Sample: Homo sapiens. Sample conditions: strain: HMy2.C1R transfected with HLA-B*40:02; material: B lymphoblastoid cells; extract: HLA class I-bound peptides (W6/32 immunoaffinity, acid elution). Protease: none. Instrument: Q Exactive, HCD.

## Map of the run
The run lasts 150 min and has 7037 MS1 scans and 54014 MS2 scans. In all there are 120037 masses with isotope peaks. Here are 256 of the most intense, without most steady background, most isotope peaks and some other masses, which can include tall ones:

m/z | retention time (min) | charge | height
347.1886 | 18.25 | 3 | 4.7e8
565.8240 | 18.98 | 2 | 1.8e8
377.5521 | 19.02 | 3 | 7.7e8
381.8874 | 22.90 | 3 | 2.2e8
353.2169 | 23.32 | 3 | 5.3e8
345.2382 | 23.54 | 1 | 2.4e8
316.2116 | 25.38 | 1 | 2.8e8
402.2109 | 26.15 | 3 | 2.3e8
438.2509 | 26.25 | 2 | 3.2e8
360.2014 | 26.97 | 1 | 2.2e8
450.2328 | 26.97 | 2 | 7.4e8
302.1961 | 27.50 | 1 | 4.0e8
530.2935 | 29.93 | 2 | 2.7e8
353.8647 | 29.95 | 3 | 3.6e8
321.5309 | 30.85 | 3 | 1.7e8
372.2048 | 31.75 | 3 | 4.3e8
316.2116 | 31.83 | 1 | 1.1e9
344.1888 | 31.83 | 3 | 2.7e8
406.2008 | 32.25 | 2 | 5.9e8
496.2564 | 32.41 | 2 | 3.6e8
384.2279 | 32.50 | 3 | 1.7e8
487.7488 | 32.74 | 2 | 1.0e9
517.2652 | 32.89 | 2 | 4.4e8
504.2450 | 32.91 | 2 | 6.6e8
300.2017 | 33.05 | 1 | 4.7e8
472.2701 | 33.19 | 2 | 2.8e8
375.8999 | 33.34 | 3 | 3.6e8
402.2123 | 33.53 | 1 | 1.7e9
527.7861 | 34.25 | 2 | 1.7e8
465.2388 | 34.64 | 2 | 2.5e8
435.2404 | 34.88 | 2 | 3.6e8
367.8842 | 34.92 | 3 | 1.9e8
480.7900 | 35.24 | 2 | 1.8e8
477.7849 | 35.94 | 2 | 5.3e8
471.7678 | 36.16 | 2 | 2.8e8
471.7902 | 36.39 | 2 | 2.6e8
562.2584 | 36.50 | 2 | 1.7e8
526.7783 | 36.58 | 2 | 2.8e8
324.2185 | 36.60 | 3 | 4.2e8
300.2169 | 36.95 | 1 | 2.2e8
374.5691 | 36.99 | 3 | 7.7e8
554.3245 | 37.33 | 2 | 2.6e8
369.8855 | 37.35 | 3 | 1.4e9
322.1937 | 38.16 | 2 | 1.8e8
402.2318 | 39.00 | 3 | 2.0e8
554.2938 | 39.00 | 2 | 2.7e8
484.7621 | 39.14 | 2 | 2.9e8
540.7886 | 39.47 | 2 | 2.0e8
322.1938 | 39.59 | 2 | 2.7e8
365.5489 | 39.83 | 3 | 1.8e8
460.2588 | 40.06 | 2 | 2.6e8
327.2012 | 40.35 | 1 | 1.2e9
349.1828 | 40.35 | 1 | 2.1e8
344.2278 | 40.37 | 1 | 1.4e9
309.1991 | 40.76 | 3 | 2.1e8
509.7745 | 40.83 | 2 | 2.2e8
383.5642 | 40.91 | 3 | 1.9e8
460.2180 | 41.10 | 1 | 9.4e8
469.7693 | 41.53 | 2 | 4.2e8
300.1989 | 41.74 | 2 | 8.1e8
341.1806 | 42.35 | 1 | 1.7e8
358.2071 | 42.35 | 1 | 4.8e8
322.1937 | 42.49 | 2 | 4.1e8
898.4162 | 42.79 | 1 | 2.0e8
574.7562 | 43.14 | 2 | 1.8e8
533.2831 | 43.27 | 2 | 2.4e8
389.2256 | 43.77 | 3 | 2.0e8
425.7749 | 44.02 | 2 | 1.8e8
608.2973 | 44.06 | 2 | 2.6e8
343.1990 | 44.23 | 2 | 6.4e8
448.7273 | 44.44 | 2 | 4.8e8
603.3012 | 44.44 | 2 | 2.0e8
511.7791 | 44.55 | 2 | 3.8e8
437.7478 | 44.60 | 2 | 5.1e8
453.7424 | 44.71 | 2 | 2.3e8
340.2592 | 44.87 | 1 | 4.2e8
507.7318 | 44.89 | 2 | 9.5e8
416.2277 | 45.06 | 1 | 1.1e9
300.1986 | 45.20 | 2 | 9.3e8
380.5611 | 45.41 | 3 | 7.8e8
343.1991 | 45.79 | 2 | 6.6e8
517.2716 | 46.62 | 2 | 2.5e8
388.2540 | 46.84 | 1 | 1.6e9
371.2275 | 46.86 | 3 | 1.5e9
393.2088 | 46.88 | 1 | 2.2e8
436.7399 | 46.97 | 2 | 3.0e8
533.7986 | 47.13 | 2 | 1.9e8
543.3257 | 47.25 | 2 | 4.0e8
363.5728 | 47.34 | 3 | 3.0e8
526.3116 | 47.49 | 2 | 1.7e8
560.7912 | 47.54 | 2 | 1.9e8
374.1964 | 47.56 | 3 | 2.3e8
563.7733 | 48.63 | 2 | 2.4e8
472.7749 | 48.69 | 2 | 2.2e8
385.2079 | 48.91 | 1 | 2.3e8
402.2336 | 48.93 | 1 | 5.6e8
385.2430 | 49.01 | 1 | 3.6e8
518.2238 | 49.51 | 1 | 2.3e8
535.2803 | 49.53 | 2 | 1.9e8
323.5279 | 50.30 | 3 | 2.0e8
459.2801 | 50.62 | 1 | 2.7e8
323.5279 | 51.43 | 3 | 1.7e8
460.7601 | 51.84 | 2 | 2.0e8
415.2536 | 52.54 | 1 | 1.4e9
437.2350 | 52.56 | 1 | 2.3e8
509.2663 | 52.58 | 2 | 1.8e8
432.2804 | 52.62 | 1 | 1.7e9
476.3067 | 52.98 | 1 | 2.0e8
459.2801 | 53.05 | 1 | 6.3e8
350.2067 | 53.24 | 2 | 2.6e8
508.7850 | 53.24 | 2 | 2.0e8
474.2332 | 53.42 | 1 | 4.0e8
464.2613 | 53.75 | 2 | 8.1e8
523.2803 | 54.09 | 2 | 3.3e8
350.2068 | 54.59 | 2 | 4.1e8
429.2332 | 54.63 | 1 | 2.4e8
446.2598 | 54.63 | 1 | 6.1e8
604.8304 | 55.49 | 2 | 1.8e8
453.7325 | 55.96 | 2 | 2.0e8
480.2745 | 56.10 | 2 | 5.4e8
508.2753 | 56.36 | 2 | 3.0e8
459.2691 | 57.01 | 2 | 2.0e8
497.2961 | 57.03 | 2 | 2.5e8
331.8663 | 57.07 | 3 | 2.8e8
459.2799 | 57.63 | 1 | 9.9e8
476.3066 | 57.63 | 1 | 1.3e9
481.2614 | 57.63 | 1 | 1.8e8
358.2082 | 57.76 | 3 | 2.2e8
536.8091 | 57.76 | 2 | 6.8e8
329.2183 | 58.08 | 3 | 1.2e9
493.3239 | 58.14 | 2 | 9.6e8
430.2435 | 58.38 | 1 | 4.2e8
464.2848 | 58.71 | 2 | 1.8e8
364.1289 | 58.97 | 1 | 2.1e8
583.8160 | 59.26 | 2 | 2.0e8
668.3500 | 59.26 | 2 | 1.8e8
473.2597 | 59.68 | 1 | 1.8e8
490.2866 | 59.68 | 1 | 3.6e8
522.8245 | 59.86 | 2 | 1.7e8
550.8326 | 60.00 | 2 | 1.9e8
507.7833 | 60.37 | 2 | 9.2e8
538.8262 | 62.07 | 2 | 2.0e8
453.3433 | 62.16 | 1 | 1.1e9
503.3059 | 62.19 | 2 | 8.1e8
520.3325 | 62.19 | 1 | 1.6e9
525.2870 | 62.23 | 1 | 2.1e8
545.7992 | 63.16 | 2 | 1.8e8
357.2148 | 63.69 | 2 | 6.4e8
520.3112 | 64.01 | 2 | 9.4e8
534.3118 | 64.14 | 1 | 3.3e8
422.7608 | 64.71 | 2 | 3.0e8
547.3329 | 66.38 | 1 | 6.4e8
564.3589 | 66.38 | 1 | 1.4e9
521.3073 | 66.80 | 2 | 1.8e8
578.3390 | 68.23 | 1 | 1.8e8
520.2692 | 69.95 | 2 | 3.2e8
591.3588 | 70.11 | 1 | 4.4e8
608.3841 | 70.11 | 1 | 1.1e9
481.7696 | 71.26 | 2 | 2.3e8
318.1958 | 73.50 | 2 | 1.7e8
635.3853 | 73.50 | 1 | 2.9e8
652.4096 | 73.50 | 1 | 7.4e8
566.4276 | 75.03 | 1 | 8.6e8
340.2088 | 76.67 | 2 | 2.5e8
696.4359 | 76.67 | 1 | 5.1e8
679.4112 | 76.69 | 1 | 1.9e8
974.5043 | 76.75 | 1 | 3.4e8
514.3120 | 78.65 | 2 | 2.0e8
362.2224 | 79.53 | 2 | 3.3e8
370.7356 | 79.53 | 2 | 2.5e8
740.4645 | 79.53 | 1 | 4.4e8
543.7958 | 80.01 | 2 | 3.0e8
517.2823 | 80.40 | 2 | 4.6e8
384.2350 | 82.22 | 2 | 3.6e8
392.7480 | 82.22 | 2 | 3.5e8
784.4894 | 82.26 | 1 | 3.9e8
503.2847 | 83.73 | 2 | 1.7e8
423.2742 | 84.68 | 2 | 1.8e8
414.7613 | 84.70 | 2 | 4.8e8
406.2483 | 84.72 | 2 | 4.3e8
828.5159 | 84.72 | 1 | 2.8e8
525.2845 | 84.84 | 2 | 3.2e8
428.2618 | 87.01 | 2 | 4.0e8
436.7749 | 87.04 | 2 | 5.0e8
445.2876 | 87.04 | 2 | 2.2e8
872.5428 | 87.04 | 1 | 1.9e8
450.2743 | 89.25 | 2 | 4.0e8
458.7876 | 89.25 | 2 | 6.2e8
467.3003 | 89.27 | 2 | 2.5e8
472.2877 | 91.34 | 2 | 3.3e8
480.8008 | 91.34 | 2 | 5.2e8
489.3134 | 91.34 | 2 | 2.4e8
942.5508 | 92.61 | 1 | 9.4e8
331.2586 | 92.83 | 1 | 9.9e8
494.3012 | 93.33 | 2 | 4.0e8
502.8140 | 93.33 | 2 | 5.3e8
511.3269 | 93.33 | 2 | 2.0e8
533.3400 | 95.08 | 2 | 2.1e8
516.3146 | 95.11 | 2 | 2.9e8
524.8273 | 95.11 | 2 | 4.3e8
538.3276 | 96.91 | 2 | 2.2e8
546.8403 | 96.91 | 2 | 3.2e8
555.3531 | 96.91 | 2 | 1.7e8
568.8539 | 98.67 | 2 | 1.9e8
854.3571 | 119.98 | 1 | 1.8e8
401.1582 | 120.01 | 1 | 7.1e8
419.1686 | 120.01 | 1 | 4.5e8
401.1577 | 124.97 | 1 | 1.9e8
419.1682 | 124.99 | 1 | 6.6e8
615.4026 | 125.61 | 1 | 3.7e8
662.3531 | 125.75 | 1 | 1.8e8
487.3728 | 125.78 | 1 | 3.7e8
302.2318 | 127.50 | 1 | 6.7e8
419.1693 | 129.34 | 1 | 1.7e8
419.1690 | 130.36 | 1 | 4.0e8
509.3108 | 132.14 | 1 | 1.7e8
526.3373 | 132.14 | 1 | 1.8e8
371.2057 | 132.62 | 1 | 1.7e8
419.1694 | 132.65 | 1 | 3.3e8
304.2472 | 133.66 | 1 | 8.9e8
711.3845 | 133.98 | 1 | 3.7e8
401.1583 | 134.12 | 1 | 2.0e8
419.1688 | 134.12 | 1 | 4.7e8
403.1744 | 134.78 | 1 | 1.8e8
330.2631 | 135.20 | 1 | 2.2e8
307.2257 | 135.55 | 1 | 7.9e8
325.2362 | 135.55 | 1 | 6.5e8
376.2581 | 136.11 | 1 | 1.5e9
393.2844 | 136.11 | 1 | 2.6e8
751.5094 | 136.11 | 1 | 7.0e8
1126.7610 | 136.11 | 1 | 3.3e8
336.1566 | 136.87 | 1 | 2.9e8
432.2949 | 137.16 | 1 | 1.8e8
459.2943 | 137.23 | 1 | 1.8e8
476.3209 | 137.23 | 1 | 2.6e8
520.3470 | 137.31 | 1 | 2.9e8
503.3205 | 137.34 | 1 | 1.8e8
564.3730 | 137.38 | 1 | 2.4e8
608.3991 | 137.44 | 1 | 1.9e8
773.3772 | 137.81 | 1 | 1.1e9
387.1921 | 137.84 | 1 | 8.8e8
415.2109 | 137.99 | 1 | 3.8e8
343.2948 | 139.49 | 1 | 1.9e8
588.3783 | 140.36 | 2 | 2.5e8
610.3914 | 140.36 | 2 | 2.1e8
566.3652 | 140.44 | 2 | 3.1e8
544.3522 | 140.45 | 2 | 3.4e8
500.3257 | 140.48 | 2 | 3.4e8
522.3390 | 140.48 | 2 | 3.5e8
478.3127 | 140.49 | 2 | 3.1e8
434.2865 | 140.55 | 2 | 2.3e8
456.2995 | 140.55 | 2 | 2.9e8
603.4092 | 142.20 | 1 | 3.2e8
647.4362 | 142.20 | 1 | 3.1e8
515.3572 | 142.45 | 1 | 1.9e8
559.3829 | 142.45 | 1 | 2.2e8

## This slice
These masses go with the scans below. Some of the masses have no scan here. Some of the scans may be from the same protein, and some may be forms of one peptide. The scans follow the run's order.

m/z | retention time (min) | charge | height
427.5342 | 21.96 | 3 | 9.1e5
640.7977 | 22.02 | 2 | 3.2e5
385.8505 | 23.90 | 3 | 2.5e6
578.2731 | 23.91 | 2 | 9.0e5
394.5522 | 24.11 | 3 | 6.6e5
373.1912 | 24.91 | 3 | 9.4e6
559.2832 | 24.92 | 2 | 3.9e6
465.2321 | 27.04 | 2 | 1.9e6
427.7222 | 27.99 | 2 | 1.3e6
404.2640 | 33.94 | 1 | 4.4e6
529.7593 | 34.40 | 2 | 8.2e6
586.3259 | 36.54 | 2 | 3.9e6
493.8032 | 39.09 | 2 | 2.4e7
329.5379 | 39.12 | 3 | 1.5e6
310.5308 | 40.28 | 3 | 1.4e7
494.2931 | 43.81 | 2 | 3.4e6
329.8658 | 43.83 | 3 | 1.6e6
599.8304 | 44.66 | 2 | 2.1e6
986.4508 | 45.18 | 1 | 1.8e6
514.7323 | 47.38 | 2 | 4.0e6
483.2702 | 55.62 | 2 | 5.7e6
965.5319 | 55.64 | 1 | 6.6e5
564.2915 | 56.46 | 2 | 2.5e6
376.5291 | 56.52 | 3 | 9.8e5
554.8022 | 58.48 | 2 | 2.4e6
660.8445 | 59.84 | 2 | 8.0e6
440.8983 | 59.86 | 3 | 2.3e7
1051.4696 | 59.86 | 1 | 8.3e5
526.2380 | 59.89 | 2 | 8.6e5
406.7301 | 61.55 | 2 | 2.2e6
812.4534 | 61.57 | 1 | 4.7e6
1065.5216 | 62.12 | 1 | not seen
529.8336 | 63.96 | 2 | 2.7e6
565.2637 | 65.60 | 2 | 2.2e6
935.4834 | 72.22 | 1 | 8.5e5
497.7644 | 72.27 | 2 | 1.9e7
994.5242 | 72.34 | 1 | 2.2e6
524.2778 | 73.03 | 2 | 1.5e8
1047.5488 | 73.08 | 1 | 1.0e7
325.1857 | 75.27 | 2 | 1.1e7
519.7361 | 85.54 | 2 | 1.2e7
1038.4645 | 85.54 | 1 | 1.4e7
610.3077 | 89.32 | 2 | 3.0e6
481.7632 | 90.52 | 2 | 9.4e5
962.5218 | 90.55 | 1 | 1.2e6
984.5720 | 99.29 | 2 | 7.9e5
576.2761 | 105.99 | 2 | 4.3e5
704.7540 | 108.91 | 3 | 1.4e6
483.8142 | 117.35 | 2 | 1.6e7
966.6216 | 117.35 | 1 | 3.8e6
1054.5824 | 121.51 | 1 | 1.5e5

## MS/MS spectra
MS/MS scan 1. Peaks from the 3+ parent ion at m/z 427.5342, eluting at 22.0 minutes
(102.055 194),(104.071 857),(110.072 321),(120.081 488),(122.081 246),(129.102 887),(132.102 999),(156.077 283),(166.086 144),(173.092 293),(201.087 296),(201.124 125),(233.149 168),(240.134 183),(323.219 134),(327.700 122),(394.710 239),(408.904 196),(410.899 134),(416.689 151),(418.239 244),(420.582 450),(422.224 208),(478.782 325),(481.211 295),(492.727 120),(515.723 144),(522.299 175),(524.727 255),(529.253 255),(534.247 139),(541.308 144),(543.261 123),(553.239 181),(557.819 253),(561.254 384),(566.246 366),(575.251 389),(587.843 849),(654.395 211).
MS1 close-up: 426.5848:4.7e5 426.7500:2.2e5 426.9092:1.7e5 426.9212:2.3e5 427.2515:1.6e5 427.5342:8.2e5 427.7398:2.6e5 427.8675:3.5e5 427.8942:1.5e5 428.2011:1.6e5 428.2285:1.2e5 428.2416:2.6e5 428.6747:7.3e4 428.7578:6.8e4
Peaks accounted for:
y_1 132.10
y_2 233.15
b_6 2+ 416.69
b_7 2+ 481.21
b_8 2+ 524.73
b_9 2+ 575.25
b_8-H2O 2+ 515.72
b_9-H2O 2+ 566.25
immonium E 102.06
Possible sequences:
* RERDQM[Oxidation]ESTL - 0.90

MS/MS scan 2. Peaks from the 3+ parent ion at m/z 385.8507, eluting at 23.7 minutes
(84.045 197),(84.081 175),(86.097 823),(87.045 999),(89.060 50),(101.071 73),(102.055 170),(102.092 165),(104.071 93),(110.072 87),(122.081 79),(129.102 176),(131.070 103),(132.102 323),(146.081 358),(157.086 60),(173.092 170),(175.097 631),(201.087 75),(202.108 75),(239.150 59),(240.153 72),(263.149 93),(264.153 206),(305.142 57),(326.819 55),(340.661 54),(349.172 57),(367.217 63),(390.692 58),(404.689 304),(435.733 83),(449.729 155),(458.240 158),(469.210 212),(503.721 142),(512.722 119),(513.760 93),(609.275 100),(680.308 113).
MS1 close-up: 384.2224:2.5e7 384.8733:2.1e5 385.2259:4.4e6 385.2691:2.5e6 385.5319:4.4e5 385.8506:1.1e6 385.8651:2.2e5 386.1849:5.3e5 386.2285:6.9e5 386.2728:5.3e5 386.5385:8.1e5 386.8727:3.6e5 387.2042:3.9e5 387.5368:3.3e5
Peaks accounted for:
y_1 132.10
b_2 201.09
b_5 609.28
b_5 2+ 305.14
b_6 680.31
b_6 2+ 340.66
b_7 2+ 404.69
b_8 2+ 469.21
b_9 2+ 512.72
b_9-H2O 2+ 503.72
a_2 173.09
immonium E-H2O 84.05
immonium L/I 86.10
immonium Q 101.07
immonium E 102.06
immonium H 110.07
Possible sequences:
* AERDHAQESL - 0.99

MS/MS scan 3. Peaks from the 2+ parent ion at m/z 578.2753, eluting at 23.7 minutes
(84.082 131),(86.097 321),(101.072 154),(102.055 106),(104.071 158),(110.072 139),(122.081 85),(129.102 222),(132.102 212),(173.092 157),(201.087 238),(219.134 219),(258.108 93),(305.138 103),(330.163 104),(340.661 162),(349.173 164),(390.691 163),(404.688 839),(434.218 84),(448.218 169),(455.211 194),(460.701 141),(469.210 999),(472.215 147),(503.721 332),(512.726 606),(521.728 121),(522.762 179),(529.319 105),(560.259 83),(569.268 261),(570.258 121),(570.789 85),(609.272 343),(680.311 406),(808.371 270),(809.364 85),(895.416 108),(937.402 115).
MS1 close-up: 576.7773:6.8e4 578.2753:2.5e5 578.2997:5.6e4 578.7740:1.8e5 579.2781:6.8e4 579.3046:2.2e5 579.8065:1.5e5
Same neutral mass as scan 2, in a different charge state and at about the same time. The peaks in common include that scan's b_5, b_5 2+, b_6, b_6 2+, b_7 2+, b_8 2+, b_9 2+ and y_1.
Peaks accounted for:
y_1 132.10
y_2 219.13
b_2 201.09
b_4 472.22
b_5 609.27
b_5 2+ 305.14
b_6 680.31
b_6 2+ 340.66
b_7 808.37
b_7 2+ 404.69
b_8 2+ 469.21
b_9 2+ 512.73
y_3-H2O 330.16
b_8-NH3 2+ 460.70
b_9-H2O 2+ 503.72
a_2 173.09
p-H2O 2+ 569.27
QE internal 258.11
immonium L/I 86.10
immonium Q 101.07
immonium E 102.06
immonium H 110.07
Possible sequences:
* AERDHAQESL - 0.99

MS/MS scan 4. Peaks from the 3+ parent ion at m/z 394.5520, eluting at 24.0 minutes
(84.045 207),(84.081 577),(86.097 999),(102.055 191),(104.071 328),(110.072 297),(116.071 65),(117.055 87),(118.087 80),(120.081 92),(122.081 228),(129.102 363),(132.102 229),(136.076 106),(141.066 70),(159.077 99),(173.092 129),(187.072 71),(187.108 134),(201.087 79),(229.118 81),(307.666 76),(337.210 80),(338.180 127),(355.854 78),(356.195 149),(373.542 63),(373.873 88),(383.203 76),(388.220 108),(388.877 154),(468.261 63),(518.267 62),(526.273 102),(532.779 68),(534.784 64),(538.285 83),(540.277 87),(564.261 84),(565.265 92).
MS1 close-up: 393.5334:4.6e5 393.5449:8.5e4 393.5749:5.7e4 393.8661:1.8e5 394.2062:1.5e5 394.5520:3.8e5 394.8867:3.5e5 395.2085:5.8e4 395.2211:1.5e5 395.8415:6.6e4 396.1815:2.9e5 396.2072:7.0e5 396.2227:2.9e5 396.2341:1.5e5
Peaks accounted for:
y_1 132.10
y_3 383.20
y_2-NH3 229.12
y_8-H2O 2+ 518.27
p-NH3 3+ 388.88
immonium E-H2O 84.05
immonium K-NH3 84.08
immonium L/I 86.10
immonium E 102.06
immonium H 110.07
immonium Y 136.08
Possible sequences:
* KEYHIKHNI - 0.90

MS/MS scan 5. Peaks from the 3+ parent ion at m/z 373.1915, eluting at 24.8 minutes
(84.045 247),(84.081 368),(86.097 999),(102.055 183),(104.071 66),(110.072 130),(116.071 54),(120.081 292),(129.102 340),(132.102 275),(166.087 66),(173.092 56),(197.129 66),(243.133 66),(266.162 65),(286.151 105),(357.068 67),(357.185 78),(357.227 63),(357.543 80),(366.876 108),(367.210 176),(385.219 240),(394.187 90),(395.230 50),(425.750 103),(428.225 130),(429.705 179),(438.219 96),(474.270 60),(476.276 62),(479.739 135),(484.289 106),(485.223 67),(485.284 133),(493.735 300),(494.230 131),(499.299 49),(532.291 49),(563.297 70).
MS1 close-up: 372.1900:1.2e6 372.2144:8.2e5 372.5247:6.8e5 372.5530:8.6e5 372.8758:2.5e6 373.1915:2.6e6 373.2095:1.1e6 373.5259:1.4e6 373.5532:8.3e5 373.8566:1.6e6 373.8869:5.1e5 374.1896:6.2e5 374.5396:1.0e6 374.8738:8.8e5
Peaks accounted for:
y_1 132.10
y_4 474.27
b_3 357.19
b_9 2+ 493.74
b_9-NH3 2+ 485.22
a_2 173.09
immonium E-H2O 84.05
immonium L/I 86.10
immonium E 102.06
Possible sequences:
* AERSAEEGRL - 0.90
Probable co-eluting peptide: REVVTHKTF (3+), giving y_1 166.09, b_2 286.15, b_3 385.22, y_3 395.23, b_4 484.29, y_4 532.29

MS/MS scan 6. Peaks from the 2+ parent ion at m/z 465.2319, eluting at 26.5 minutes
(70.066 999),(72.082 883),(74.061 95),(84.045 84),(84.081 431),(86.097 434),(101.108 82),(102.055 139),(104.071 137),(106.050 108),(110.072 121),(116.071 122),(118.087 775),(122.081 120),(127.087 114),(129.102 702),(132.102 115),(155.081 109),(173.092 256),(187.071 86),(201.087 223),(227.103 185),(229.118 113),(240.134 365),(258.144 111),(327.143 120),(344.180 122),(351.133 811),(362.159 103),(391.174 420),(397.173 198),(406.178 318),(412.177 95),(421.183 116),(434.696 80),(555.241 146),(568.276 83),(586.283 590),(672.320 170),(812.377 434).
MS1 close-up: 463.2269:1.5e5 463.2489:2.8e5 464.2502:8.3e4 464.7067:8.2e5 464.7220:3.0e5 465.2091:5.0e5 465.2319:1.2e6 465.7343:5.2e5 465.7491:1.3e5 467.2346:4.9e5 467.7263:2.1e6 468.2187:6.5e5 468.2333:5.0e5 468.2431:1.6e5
Peaks accounted for:
y_1 118.09
y_3 344.18
y_7 672.32
b_2 258.14
b_6 586.28
b_8 812.38
y_2-H2O 229.12
b_2-H2O 240.13
b_6-H2O 568.28
a_1 101.11
GP-CO internal 127.09
GP internal 155.08
EP internal 227.10
PSSGPE internal 555.24
immonium P 70.07
immonium V 72.08
immonium E-H2O 84.05
immonium K-NH3 84.08
immonium E 102.06
Possible sequences:
* KEPSSGPEV - 0.90

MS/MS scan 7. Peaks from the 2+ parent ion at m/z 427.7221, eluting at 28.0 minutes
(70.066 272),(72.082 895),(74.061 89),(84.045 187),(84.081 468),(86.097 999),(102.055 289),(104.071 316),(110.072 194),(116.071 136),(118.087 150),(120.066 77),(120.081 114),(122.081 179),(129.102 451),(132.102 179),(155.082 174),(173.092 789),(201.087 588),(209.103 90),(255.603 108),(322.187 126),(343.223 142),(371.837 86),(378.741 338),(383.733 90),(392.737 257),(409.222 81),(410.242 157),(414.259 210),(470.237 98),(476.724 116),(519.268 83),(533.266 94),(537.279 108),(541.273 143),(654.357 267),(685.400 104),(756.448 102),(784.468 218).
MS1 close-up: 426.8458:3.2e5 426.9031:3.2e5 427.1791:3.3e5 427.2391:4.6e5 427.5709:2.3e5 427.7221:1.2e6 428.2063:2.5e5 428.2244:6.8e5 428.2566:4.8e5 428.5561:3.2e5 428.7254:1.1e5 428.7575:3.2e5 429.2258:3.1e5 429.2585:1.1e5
Peaks accounted for:
y_1 118.09
y_4 470.24
y_5 541.27
y_6 654.36
b_2 201.09
a_2 173.09
AH internal 209.10
IAH internal 322.19
IAHS internal 409.22
immonium V 72.08
immonium E-H2O 84.05
immonium L/I 86.10
immonium E 102.06
immonium H 110.07
Possible sequences:
* AEIAHSQV - 0.99

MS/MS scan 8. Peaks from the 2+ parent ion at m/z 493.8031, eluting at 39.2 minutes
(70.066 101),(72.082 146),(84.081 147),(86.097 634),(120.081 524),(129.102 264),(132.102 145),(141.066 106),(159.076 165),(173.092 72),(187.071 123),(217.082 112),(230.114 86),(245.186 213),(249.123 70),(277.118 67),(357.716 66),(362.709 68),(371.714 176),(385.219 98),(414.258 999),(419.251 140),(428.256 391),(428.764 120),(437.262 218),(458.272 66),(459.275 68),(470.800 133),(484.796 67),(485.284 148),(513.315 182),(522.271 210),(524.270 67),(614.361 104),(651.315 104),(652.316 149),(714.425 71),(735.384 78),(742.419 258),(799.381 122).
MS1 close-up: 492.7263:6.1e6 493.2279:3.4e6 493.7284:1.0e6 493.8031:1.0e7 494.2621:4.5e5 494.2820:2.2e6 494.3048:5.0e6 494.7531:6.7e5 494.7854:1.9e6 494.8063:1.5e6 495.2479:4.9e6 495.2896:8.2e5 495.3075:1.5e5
Peaks accounted for:
y_1 132.10
y_2 245.19
b_3 385.22
b_4 513.32
b_5 614.36
b_7 742.42
b_7 2+ 371.71
b_8 2+ 428.26
b_7-H2O 2+ 362.71
b_8-H2O 2+ 419.25
a_7 714.43
p-H2O 2+ 484.80
TGA internal 230.11
immonium V 72.08
immonium K-NH3 84.08
immonium L/I 86.10
Possible sequences:
* REVKTGALL - 0.85
* REKVTQLL - 0.10
Different peptides fit this precursor.

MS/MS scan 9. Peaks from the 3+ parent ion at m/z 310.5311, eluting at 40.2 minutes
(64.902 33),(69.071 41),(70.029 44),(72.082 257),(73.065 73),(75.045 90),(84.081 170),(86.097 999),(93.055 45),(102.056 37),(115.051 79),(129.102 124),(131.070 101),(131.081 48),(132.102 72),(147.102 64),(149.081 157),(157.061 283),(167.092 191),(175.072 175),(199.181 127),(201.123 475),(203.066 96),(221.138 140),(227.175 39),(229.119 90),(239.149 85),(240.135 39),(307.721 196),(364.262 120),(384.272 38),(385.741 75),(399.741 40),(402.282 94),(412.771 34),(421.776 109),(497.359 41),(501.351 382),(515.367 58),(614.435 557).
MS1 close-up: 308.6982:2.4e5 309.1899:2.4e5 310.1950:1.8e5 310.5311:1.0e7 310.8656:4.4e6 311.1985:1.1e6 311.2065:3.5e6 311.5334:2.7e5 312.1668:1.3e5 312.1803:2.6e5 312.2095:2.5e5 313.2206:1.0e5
Peaks accounted for:
y_3 402.28
y_4 501.35
y_5 614.44
y_5 2+ 307.72
y_6 2+ 364.26
y_7 2+ 421.78
b_2 203.07
y_3-H2O 384.27
y_7-H2O 2+ 412.77
a_2 175.07
IL-CO internal 199.18
DI-CO internal 201.12
IL internal 227.18
DI internal 229.12
LVRK internal 497.36
immonium V 72.08
immonium K-NH3 84.08
immonium L/I 86.10
Possible sequences:
* SDILVRKV - 0.99

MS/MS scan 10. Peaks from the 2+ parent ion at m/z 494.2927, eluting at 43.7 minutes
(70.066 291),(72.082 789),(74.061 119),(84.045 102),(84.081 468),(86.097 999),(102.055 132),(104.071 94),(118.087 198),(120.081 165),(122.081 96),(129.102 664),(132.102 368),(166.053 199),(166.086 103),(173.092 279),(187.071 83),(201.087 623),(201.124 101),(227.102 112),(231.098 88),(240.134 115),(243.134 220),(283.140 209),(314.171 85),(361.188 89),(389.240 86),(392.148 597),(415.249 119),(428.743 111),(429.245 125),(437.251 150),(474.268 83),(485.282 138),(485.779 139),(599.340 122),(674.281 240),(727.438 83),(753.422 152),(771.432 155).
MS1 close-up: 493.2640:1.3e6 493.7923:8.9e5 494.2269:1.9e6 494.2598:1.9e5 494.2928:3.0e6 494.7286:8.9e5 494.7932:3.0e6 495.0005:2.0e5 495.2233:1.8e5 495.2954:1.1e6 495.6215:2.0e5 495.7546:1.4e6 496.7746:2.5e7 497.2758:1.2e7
Peaks accounted for:
y_1 132.10
y_3 389.24
b_5 599.34
b_6 727.44
b_7 2+ 428.74
y_2-H2O 243.13
b_2-H2O 240.13
p-H2O 2+ 485.28
p-NH3 2+ 485.78
immonium V 72.08
immonium E-H2O 84.05
immonium K-NH3 84.08
immonium L/I 86.10
immonium E 102.06
Possible sequences:
* KELEVKEL - 0.90

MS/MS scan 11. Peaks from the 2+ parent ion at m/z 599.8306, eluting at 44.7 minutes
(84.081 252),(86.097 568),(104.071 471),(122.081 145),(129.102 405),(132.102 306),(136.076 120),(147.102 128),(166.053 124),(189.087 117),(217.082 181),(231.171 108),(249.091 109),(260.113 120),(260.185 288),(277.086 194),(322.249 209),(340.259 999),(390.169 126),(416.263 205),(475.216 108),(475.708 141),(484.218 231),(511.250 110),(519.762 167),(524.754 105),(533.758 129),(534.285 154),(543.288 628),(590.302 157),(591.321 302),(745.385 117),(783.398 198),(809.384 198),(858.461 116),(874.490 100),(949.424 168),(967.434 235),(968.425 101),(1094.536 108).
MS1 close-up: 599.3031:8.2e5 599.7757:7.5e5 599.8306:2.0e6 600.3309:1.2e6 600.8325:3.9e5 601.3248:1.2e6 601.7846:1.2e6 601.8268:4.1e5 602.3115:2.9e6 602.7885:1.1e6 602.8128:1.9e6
Peaks accounted for:
y_1 132.10
y_3 416.26
b_7 783.40
b_9 2+ 534.29
p-NH3 2+ 591.32
immonium L/I 86.10
Possible sequences:
* REAPSIEQRL - 0.60

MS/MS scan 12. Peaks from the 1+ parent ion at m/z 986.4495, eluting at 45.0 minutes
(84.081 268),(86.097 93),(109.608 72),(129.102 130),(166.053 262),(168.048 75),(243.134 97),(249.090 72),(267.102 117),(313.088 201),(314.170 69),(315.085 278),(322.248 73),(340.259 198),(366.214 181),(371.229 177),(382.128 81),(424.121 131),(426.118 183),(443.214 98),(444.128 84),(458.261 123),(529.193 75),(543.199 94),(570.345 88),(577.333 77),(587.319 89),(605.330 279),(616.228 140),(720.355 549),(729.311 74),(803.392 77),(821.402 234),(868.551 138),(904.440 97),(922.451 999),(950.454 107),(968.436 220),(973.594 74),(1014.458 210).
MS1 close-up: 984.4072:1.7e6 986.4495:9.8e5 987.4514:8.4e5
Peaks accounted for:
y_1 166.05
y_2 267.10
y_3 382.13
y_4 529.19
y_5 616.23
y_6 729.31
b_3 371.23
b_4 458.26
b_5 605.33
b_6 720.36
b_7 821.40
y_2-H2O 249.09
b_5-H2O 587.32
b_7-H2O 803.39
a_5 577.33
p-CH4SO 922.45
p-H2O 968.44
immonium K-NH3 84.08
immonium L/I 86.10
Possible sequences:
* KEISFDTM[Oxidation] - 0.99

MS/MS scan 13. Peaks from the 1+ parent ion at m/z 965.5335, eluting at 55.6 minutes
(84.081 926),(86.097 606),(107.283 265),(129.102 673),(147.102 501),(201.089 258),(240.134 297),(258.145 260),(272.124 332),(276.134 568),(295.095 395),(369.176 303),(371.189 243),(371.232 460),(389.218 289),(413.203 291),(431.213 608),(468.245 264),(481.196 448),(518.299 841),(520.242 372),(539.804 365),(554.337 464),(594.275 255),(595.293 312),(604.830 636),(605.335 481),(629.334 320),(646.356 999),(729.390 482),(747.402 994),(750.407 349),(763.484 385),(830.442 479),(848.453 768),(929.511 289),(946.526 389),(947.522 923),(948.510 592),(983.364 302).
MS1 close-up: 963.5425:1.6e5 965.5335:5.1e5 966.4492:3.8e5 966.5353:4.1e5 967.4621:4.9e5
Peaks accounted for:
b_2 258.15
b_3 371.23
b_4 518.30
b_5 646.36
b_6 747.40
b_7 848.45
y_4-NH3 431.21
b_5-NH3 629.33
b_6-H2O 729.39
b_7-H2O 830.44
p-H2O 947.52
p-NH3 948.51
FQ internal 276.13
IFQ internal 389.22
immonium K-NH3 84.08
immonium L/I 86.10
Possible sequences:
* KEIFQTTV - 0.99

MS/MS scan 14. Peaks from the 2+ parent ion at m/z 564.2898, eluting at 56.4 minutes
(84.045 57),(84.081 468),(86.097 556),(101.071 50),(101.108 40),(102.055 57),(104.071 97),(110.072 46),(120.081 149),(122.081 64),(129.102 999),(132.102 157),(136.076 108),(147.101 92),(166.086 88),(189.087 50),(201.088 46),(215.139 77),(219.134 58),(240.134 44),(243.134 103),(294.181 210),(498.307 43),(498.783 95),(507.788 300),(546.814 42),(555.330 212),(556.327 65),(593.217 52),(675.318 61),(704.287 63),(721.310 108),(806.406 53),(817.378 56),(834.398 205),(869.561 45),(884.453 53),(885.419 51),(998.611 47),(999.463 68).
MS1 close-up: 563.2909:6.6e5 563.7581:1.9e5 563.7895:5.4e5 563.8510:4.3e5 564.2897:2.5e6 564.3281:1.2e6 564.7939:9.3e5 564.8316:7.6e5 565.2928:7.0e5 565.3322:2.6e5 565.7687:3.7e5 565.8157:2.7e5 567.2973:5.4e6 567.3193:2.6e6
Peaks accounted for:
y_1 166.09
y_2 294.18
y_7 884.45
b_6 721.31
b_7 834.40
b_6-NH3 704.29
b_7-NH3 817.38
a_1 101.11
a_7 806.41
immonium E-H2O 84.05
immonium K-NH3 84.08
immonium L/I 86.10
immonium E 102.06
immonium F 120.08
immonium Y 136.08
Possible sequences:
* KDYENAIKF - 0.99

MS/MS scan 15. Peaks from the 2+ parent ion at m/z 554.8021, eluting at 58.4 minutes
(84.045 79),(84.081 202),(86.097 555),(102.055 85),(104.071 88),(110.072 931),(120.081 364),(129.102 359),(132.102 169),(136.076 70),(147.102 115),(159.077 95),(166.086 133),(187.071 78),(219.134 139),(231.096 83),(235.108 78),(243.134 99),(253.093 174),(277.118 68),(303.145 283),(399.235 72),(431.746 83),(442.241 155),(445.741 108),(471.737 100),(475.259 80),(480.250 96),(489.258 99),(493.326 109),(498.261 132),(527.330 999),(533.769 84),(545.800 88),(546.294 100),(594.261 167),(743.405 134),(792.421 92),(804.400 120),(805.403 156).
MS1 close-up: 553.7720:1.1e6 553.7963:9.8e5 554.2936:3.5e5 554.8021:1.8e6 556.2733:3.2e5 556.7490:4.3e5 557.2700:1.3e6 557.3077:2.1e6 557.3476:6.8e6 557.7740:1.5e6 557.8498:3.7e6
Peaks accounted for:
y_1 132.10
y_2 219.13
b_3 399.24
b_4 527.33
b_6 743.41
b_7 2+ 445.74
b_8 2+ 489.26
b_8-H2O 2+ 480.25
p-H2O 2+ 545.80
p-NH3 2+ 546.29
FS internal 235.11
EI internal 243.13
immonium E-H2O 84.05
immonium K-NH3 84.08
immonium L/I 86.10
immonium E 102.06
immonium F 120.08
Possible sequences:
* REIKTDFSL - 0.98

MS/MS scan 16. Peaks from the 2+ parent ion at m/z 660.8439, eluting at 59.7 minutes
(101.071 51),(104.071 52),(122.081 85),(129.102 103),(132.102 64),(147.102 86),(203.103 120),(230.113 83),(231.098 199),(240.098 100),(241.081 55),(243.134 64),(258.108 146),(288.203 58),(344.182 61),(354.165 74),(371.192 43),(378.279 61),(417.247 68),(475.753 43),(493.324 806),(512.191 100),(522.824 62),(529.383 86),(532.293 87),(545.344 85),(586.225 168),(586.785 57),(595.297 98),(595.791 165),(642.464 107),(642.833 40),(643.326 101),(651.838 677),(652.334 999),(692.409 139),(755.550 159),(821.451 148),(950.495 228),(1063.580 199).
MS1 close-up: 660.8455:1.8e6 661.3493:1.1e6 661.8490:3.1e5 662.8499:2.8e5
Peaks accounted for:
y_1 132.10
y_2 288.20
y_3 417.25
y_4 545.34
y_5 692.41
y_6 821.45
y_7 950.50
y_7 2+ 475.75
y_8 1063.58
y_8 2+ 532.29
b_2 258.11
b_3 371.19
b_9 2+ 595.30
b_2-H2O 240.10
b_2-NH3 241.08
b_3-NH3 354.17
b_9-NH3 2+ 586.79
a_1 101.07
a_2 230.11
p-H2O 2+ 651.84
p-NH3 2+ 652.33
EI internal 243.13
Possible sequences:
* QEIEEFKERL - 0.99

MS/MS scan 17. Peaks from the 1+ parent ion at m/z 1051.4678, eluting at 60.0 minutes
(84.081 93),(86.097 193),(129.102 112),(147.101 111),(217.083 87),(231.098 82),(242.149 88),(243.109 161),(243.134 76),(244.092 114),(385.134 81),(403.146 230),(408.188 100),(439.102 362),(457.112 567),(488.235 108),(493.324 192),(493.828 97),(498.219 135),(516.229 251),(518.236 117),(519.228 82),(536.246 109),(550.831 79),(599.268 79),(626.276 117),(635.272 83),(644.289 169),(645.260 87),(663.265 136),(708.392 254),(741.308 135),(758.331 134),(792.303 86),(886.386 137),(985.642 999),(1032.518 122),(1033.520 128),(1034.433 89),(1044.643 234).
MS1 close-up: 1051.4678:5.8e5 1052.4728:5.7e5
Peaks accounted for:
y_3 408.19
y_4 536.25
b_2 217.08
b_4 403.15
b_5 516.23
b_6 644.29
b_7 758.33
b_8 886.39
y_4-H2O 518.24
b_4-H2O 385.13
b_5-H2O 498.22
b_6-H2O 626.28
b_7-NH3 741.31
a_5 488.24
p-NH3 1034.43
immonium L/I 86.10
Possible sequences:
* SEADLQNQF - 0.99

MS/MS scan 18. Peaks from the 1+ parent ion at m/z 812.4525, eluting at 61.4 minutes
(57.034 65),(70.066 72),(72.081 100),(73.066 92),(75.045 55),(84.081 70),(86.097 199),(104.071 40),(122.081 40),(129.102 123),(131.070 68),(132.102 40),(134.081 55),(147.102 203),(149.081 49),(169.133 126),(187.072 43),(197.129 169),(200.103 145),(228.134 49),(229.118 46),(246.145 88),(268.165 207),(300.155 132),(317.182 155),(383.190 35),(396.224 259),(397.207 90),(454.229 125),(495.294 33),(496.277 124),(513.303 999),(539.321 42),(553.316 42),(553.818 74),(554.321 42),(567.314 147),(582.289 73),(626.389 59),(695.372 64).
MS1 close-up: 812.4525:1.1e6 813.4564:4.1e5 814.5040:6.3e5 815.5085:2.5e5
Peaks accounted for:
y_2 246.15
y_3 317.18
y_5 513.30
y_6 626.39
b_2 187.07
b_3 300.16
b_4 397.21
b_5 496.28
b_6 567.31
b_7 695.37
y_2-H2O 228.13
a_6 539.32
PV-CO internal 169.13
PV internal 197.13
AQ internal 200.10
PVA internal 268.17
PVAQ internal 396.22
immonium P 70.07
immonium V 72.08
immonium L/I 86.10
Possible sequences:
* GEIPVAQV - 0.99

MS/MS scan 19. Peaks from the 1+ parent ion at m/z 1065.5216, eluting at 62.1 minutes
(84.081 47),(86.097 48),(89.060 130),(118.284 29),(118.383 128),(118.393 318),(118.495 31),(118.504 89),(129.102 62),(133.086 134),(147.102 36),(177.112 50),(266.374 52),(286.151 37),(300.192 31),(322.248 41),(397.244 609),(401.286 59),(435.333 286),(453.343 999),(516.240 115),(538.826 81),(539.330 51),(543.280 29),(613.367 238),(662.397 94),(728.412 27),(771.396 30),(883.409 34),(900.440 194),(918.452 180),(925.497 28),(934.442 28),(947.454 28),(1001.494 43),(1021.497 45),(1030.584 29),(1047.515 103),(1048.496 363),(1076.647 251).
Peaks accounted for:
b_2 286.15
b_4 516.24
b_7 771.40
b_8 900.44
b_8-NH3 883.41
p-H2O 1047.52
p-NH3 1048.50
immonium L/I 86.10
Possible sequences:
* RETEAALEF - 0.99

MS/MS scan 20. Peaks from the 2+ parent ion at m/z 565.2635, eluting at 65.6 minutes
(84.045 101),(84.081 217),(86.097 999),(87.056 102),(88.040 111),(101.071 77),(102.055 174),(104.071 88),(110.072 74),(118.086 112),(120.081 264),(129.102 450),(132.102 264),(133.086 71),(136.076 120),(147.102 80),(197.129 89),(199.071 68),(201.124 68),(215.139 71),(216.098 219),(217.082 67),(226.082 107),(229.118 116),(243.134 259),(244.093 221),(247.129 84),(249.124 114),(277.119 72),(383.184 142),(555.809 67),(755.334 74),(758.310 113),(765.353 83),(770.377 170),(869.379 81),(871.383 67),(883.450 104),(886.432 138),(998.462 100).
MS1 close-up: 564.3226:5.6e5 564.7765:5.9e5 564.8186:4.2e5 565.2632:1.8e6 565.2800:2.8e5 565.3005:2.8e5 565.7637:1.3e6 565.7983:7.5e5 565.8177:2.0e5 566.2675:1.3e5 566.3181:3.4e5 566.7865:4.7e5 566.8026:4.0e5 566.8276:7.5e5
Peaks accounted for:
y_1 132.10
y_7 886.43
b_2 244.09
b_7 869.38
y_2-H2O 243.13
y_6-H2O 755.33
b_2-H2O 226.08
a_1 87.06
a_2 216.10
LD-CO internal 201.12
LD internal 229.12
immonium E-H2O 84.05
immonium L/I 86.10
immonium D 88.04
immonium E 102.06
immonium H 110.07
Possible sequences:
* NELDHIM[Oxidation]EI - 0.85

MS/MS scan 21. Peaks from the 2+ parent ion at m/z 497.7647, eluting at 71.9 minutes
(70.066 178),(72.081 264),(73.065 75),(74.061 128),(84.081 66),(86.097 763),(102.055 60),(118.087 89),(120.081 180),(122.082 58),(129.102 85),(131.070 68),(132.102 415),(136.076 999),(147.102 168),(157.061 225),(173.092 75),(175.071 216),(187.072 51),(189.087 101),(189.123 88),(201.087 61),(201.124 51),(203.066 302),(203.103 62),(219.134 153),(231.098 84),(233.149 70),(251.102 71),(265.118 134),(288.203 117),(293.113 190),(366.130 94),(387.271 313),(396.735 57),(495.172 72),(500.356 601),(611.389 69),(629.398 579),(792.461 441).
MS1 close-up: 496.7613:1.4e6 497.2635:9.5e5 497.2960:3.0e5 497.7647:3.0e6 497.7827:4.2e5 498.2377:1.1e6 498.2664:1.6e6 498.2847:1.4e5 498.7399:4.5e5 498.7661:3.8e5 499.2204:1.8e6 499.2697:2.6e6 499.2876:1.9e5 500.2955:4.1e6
Peaks accounted for:
y_1 132.10
y_2 288.20
y_3 387.27
y_4 500.36
y_5 629.40
y_6 792.46
y_6 2+ 396.74
b_2 203.07
b_3 366.13
b_4 495.17
y_5-H2O 611.39
a_2 175.07
YE-CO internal 265.12
YE internal 293.11
immonium V 72.08
immonium L/I 86.10
immonium E 102.06
immonium Y 136.08
Possible sequences:
* SDYEIVRL - 0.99

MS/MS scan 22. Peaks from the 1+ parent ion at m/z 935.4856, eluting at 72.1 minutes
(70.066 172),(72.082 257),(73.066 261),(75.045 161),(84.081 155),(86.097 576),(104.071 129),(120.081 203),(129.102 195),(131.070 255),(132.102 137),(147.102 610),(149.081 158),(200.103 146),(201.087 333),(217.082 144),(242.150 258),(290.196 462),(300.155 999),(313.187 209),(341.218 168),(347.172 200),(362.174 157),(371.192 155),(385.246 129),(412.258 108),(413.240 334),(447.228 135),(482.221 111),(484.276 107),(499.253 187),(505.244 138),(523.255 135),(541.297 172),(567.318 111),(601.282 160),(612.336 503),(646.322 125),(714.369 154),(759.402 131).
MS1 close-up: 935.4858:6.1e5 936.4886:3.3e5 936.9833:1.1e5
Peaks accounted for:
y_5 523.26
b_2 201.09
b_3 300.16
b_4 413.24
b_5 541.30
b_6 612.34
b_7 759.40
y_5-H2O 505.24
a_4 385.25
QA internal 200.10
IQ internal 242.15
IQA internal 313.19
VIQ internal 341.22
QAF internal 347.17
VIQA internal 412.26
immonium V 72.08
immonium L/I 86.10
immonium F 120.08
Possible sequences:
* AEVIQAFSA - 0.99

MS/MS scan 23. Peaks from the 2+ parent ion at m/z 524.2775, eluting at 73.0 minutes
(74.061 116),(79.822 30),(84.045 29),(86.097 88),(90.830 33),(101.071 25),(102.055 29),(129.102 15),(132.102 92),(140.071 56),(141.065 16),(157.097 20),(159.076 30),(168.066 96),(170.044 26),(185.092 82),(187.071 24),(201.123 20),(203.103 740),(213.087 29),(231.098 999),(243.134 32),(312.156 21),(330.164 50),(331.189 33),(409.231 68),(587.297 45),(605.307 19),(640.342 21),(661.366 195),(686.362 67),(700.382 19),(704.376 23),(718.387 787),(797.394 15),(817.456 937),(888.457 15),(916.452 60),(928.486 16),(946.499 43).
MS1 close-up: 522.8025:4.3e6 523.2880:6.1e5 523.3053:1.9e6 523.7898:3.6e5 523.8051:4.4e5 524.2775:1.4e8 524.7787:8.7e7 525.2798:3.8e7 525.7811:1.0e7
Peaks accounted for:
y_1 132.10
y_5 661.37
y_5 2+ 331.19
y_6 718.39
y_7 817.46
y_7 2+ 409.23
y_8 946.50
b_2 231.10
b_3 330.16
b_6 640.34
b_8 916.45
y_2-H2O 243.13
y_6-H2O 700.38
y_8-H2O 928.49
b_2-H2O 213.09
b_3-H2O 312.16
a_1 74.06
a_2 203.10
a_8 888.46
VG-CO internal 129.10
VG internal 157.10
immonium E-H2O 84.05
immonium L/I 86.10
immonium E 102.06
Possible sequences:
* TEVGPRFEL - 0.99

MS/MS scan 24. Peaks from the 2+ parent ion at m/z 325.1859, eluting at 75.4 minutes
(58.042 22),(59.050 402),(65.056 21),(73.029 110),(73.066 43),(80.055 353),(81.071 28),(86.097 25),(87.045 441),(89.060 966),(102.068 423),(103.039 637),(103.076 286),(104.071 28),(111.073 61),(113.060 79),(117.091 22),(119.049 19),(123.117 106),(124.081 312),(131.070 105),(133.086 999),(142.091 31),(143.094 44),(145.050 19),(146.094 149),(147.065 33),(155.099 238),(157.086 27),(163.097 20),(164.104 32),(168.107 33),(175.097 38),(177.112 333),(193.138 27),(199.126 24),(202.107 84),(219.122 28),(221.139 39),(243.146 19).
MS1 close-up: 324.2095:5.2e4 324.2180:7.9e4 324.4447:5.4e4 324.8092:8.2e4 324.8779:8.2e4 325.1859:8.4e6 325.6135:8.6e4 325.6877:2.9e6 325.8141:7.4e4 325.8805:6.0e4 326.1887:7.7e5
Peaks accounted for: none
Possible sequences: not identified

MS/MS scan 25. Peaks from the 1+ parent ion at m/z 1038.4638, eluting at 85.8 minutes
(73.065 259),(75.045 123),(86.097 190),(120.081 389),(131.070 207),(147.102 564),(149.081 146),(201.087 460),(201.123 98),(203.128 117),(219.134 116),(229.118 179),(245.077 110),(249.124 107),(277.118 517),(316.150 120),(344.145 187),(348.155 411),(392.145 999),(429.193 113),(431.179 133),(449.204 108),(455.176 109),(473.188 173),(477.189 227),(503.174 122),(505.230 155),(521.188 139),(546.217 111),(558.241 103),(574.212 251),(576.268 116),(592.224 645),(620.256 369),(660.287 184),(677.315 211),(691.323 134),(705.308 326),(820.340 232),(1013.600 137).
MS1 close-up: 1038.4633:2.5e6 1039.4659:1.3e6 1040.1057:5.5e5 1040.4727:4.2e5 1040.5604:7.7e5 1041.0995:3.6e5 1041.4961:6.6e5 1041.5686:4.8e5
Peaks accounted for:
y_2 219.13
b_2 201.09
b_3 348.16
b_5 592.22
b_6 705.31
b_7 820.34
y_2-H2O 201.12
y_3-H2O 316.15
b_5-H2O 574.21
a_6 677.32
DLD internal 344.15
FED internal 392.15
DLDS internal 431.18
EDLD internal 473.19
FEDL internal 505.23
EFED internal 521.19
immonium L/I 86.10
immonium F 120.08
Possible sequences:
* AEFEDLDSL - 0.99

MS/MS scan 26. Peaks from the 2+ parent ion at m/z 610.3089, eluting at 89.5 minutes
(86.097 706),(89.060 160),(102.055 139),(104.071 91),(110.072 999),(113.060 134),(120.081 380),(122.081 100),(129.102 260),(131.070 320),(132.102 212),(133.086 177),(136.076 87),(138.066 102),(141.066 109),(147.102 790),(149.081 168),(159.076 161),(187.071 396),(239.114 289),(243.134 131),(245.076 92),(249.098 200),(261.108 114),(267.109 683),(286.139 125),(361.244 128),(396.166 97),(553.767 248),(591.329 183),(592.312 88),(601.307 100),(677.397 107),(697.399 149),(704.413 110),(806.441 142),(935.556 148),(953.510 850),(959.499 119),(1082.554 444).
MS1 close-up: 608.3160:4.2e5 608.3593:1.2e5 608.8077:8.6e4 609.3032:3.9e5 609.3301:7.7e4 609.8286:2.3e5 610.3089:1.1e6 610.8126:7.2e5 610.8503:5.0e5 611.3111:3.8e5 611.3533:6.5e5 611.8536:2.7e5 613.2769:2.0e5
Peaks accounted for:
y_1 132.10
y_5 677.40
y_6 806.44
y_7 953.51
y_8 1082.55
b_2 267.11
b_2-H2O 249.10
b_3-H2O 396.17
a_2 239.11
p-H2O 2+ 601.31
EL internal 243.13
immonium L/I 86.10
immonium E 102.06
immonium H 110.07
immonium F 120.08
Possible sequences:
* HEFEELFRL - 0.99

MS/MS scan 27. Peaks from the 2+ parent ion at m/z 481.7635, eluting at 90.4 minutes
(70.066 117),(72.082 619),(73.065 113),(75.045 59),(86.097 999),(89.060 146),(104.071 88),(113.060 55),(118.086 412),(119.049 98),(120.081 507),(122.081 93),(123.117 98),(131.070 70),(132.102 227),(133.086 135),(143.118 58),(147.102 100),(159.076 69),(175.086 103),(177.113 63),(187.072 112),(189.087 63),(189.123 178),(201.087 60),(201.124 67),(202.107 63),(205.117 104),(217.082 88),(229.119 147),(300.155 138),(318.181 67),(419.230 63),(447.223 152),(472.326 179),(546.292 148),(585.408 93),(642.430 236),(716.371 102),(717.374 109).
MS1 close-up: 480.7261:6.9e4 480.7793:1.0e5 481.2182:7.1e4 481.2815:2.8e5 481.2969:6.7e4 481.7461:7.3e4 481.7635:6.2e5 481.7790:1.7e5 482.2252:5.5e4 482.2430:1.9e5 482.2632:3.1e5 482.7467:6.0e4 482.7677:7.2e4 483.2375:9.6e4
Peaks accounted for:
y_1 118.09
y_2 189.12
b_2 229.12
b_3 300.16
b_4 447.22
b_5 546.29
a_2 201.12
a_4 419.23
DA-CO internal 159.08
DA internal 187.07
EA internal 201.09
AFV internal 318.18
immonium V 72.08
immonium L/I 86.10
immonium F 120.08
Possible sequences:
* VEAFVIDAV - 0.99

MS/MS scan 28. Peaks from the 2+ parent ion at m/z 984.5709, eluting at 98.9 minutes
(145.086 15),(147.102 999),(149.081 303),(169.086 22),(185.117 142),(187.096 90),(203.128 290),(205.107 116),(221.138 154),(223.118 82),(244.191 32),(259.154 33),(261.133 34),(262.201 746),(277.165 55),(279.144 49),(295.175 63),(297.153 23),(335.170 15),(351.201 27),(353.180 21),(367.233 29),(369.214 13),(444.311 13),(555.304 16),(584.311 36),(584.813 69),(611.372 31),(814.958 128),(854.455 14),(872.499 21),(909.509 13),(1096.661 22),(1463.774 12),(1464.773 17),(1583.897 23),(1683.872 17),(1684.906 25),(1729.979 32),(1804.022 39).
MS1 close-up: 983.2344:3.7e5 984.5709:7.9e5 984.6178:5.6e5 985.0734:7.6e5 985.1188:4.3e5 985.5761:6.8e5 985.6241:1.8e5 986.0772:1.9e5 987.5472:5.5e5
Peaks accounted for: none
Possible sequences: none found

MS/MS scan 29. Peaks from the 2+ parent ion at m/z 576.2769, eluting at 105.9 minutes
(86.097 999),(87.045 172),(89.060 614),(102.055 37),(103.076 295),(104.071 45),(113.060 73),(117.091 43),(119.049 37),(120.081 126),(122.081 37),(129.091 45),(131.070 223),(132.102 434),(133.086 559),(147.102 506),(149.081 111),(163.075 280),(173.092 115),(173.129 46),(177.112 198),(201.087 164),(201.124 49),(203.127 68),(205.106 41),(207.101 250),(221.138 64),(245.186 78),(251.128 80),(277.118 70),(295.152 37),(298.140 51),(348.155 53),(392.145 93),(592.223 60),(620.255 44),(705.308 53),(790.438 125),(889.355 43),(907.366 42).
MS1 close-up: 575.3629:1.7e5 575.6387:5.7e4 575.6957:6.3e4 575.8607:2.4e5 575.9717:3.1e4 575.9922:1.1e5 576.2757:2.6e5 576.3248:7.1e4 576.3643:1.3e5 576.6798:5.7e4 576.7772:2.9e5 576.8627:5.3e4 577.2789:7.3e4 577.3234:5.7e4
Relative to scan 25, the neutral mass is about 113.08 Da heavier. The peaks in common include scan 25's b_2, b_3, b_5 and b_6.
Peaks accounted for:
y_1 132.10
y_2 245.19
b_2 201.09
b_3 348.16
b_5 592.22
b_6 705.31
b_8 907.37
b_8-H2O 889.36
a_2 173.09
FED internal 392.15
immonium L/I 86.10
immonium E 102.06
immonium F 120.08
Possible sequences:
* AEFEDLDSLL - 0.99

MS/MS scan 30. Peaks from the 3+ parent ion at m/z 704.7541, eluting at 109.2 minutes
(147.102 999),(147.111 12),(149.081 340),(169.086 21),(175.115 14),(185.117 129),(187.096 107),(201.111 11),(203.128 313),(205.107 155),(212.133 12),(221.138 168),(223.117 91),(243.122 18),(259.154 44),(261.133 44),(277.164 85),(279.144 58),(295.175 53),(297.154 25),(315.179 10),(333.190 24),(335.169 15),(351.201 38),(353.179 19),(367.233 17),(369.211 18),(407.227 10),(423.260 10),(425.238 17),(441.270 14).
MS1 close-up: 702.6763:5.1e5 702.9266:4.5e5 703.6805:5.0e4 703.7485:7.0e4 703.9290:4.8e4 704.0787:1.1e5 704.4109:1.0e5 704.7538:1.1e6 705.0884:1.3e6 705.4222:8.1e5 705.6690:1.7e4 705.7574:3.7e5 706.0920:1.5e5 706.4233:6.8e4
Peaks accounted for: none
Possible sequences: unidentified

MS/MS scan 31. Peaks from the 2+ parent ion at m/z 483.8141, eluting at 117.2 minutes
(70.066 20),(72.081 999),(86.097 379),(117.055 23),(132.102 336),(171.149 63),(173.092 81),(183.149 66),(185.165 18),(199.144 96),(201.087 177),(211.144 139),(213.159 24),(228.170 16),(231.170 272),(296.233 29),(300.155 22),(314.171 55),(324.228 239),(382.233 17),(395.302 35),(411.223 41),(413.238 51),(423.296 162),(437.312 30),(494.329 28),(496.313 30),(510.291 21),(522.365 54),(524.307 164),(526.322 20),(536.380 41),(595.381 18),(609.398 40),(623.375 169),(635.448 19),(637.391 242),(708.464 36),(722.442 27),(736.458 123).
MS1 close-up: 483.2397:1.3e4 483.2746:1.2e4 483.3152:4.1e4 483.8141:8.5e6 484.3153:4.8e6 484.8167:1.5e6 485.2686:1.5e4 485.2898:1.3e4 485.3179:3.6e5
Peaks accounted for:
y_1 132.10
y_2 231.17
b_2 201.09
b_3 314.17
b_4 411.22
b_5 524.31
b_6 637.39
b_7 736.46
y_2-H2O 213.16
a_2 173.09
a_5 496.31
a_6 609.40
a_7 708.46
VV-CO internal 171.15
LP-CO internal 183.15
VV internal 199.14
LP internal 211.14
LPI internal 324.23
PIIV internal 423.30
LPII internal 437.31
PIIVV internal 522.37
immonium P 70.07
immonium V 72.08
immonium L/I 86.10
Possible sequences:
* AELPIIVVL - 0.99

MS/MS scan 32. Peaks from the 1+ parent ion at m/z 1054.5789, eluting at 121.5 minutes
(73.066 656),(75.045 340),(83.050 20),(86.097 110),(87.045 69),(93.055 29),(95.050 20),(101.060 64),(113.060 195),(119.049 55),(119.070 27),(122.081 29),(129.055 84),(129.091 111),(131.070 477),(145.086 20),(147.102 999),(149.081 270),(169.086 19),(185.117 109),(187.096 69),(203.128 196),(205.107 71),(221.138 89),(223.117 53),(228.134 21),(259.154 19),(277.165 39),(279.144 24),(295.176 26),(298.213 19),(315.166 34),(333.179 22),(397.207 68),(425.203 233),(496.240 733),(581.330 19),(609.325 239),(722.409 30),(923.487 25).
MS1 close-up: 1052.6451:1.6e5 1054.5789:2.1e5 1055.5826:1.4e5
Peaks accounted for:
y_3 333.18
b_4 425.20
b_5 496.24
b_6 609.33
b_7 722.41
b_9 923.49
y_3-H2O 315.17
a_4 397.21
a_6 581.33
IAL internal 298.21
immonium L/I 86.10
Possible sequences:
* [Gln->pyro-Glu]-QEAIALINSL - 0.99

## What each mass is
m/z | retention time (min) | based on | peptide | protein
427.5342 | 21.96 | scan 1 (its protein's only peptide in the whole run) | RERDQM[Oxidation]ESTL | KIAA2013 (rests on one peptide)
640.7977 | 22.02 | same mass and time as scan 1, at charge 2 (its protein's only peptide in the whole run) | RERDQM[Oxidation]ESTL | KIAA2013 (rests on one peptide)
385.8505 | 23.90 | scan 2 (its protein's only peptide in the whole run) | AERDHAQESL | SPRTN (rests on one peptide)
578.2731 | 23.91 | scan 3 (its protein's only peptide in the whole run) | AERDHAQESL | SPRTN (rests on one peptide)
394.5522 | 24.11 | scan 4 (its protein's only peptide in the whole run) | KEYHIKHNI | KAT2A (rests on one peptide)
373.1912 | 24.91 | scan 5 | AERSAEEGRL | SIRT7
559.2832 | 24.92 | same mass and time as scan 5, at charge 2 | AERSAEEGRL | SIRT7
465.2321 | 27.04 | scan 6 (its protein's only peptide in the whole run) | KEPSSGPEV | UBE4B (rests on one peptide)
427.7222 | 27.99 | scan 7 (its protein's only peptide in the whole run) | AEIAHSQV | IFT74 (rests on one peptide)
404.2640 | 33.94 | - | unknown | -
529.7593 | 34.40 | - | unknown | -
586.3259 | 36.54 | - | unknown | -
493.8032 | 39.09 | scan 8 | REVKTGALL | TRRAP
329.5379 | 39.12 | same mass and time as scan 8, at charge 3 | REVKTGALL | TRRAP
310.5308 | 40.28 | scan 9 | SDILVRKV | CCDC82
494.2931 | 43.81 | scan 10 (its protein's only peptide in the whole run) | KELEVKEL | KIF27 (rests on one peptide)
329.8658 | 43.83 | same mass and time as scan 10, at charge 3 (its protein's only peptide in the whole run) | KELEVKEL | KIF27 (rests on one peptide)
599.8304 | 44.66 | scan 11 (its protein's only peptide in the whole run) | REAPSIEQRL (uncertain) | FCHSD1, if the peptide is right (rests on one peptide)
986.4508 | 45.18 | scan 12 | KEISFDTM[Oxidation] | EIF3M
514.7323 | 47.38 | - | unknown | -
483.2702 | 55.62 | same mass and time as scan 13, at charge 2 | KEIFQTTV | TRRAP
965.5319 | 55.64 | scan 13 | KEIFQTTV | TRRAP
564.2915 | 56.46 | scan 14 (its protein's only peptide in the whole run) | KDYENAIKF | PPP5C (rests on one peptide)
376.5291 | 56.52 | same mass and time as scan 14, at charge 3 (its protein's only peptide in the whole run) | KDYENAIKF | PPP5C (rests on one peptide)
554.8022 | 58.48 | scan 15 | REIKTDFSL | NOL8
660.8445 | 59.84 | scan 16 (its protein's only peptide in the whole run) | QEIEEFKERL | PET100 (rests on one peptide)
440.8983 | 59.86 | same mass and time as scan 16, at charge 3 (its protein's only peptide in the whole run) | QEIEEFKERL | PET100 (rests on one peptide)
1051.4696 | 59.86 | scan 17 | SEADLQNQF | NOL8
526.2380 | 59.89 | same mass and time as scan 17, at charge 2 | SEADLQNQF | NOL8
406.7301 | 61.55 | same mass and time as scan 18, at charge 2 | GEIPVAQV | DGKE
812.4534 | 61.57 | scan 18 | GEIPVAQV | DGKE
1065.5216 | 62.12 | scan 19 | RETEAALEF | GID8
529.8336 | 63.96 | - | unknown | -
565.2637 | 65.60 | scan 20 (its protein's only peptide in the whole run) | NELDHIM[Oxidation]EI | SERTAD3 (rests on one peptide)
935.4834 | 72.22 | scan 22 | AEVIQAFSA | C12orf57
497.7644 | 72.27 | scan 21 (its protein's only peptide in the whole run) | SDYEIVRL | RAB29 (rests on one peptide)
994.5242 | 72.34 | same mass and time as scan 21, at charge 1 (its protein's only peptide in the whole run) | SDYEIVRL | RAB29 (rests on one peptide)
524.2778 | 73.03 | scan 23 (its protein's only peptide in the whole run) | TEVGPRFEL | IMP4 (rests on one peptide)
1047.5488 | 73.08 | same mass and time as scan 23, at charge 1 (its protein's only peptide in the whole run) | TEVGPRFEL | IMP4 (rests on one peptide)
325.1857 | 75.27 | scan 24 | unknown | -
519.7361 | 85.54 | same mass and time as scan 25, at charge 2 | AEFEDLDSL | EIF4B
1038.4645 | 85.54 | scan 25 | AEFEDLDSL | EIF4B
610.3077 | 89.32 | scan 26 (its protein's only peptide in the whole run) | HEFEELFRL | UBA7 (rests on one peptide)
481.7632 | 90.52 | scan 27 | VEAFVIDAV | EIF3M
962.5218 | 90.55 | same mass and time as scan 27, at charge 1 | VEAFVIDAV | EIF3M
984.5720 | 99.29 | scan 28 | unknown | -
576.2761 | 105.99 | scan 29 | AEFEDLDSLL | EIF4B
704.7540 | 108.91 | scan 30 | unknown | -
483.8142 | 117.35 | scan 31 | AELPIIVVL | TRRAP
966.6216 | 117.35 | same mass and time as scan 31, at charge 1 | AELPIIVVL | TRRAP
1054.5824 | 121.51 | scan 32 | [Gln->pyro-Glu]-QEAIALINSL | GID8

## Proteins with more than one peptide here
- Scans 8, 13 and 31: 3 peptides of Transformation/transcription domain-associated protein (TRRAP, Q9Y4A5). These scans cover residues 226-234, 648-655 and 2603-2611 of its 3859 residues.
- Scans 12 and 27: 2 peptides of Eukaryotic translation initiation factor 3 subunit M (EIF3M, Q7L2H7). These scans cover residues 290-297 and 308-316 of its 374 residues.
- Scans 15 and 17: 2 peptides of Nucleolar protein 8 (NOL8, Q76FK4). These scans cover residues 20-28 and 732-740 of its 1167 residues.
- Scans 19 and 32: 2 peptides of Glucose-induced degradation protein 8 homolog (GID8, Q9NWU2). These scans cover residues 80-89 and 116-124 of its 228 residues.
- Scans 25 and 29: 2 peptides of Eukaryotic translation initiation factor 4B (EIF4B, P23588). These scans cover residues 142-151 of its 611 residues.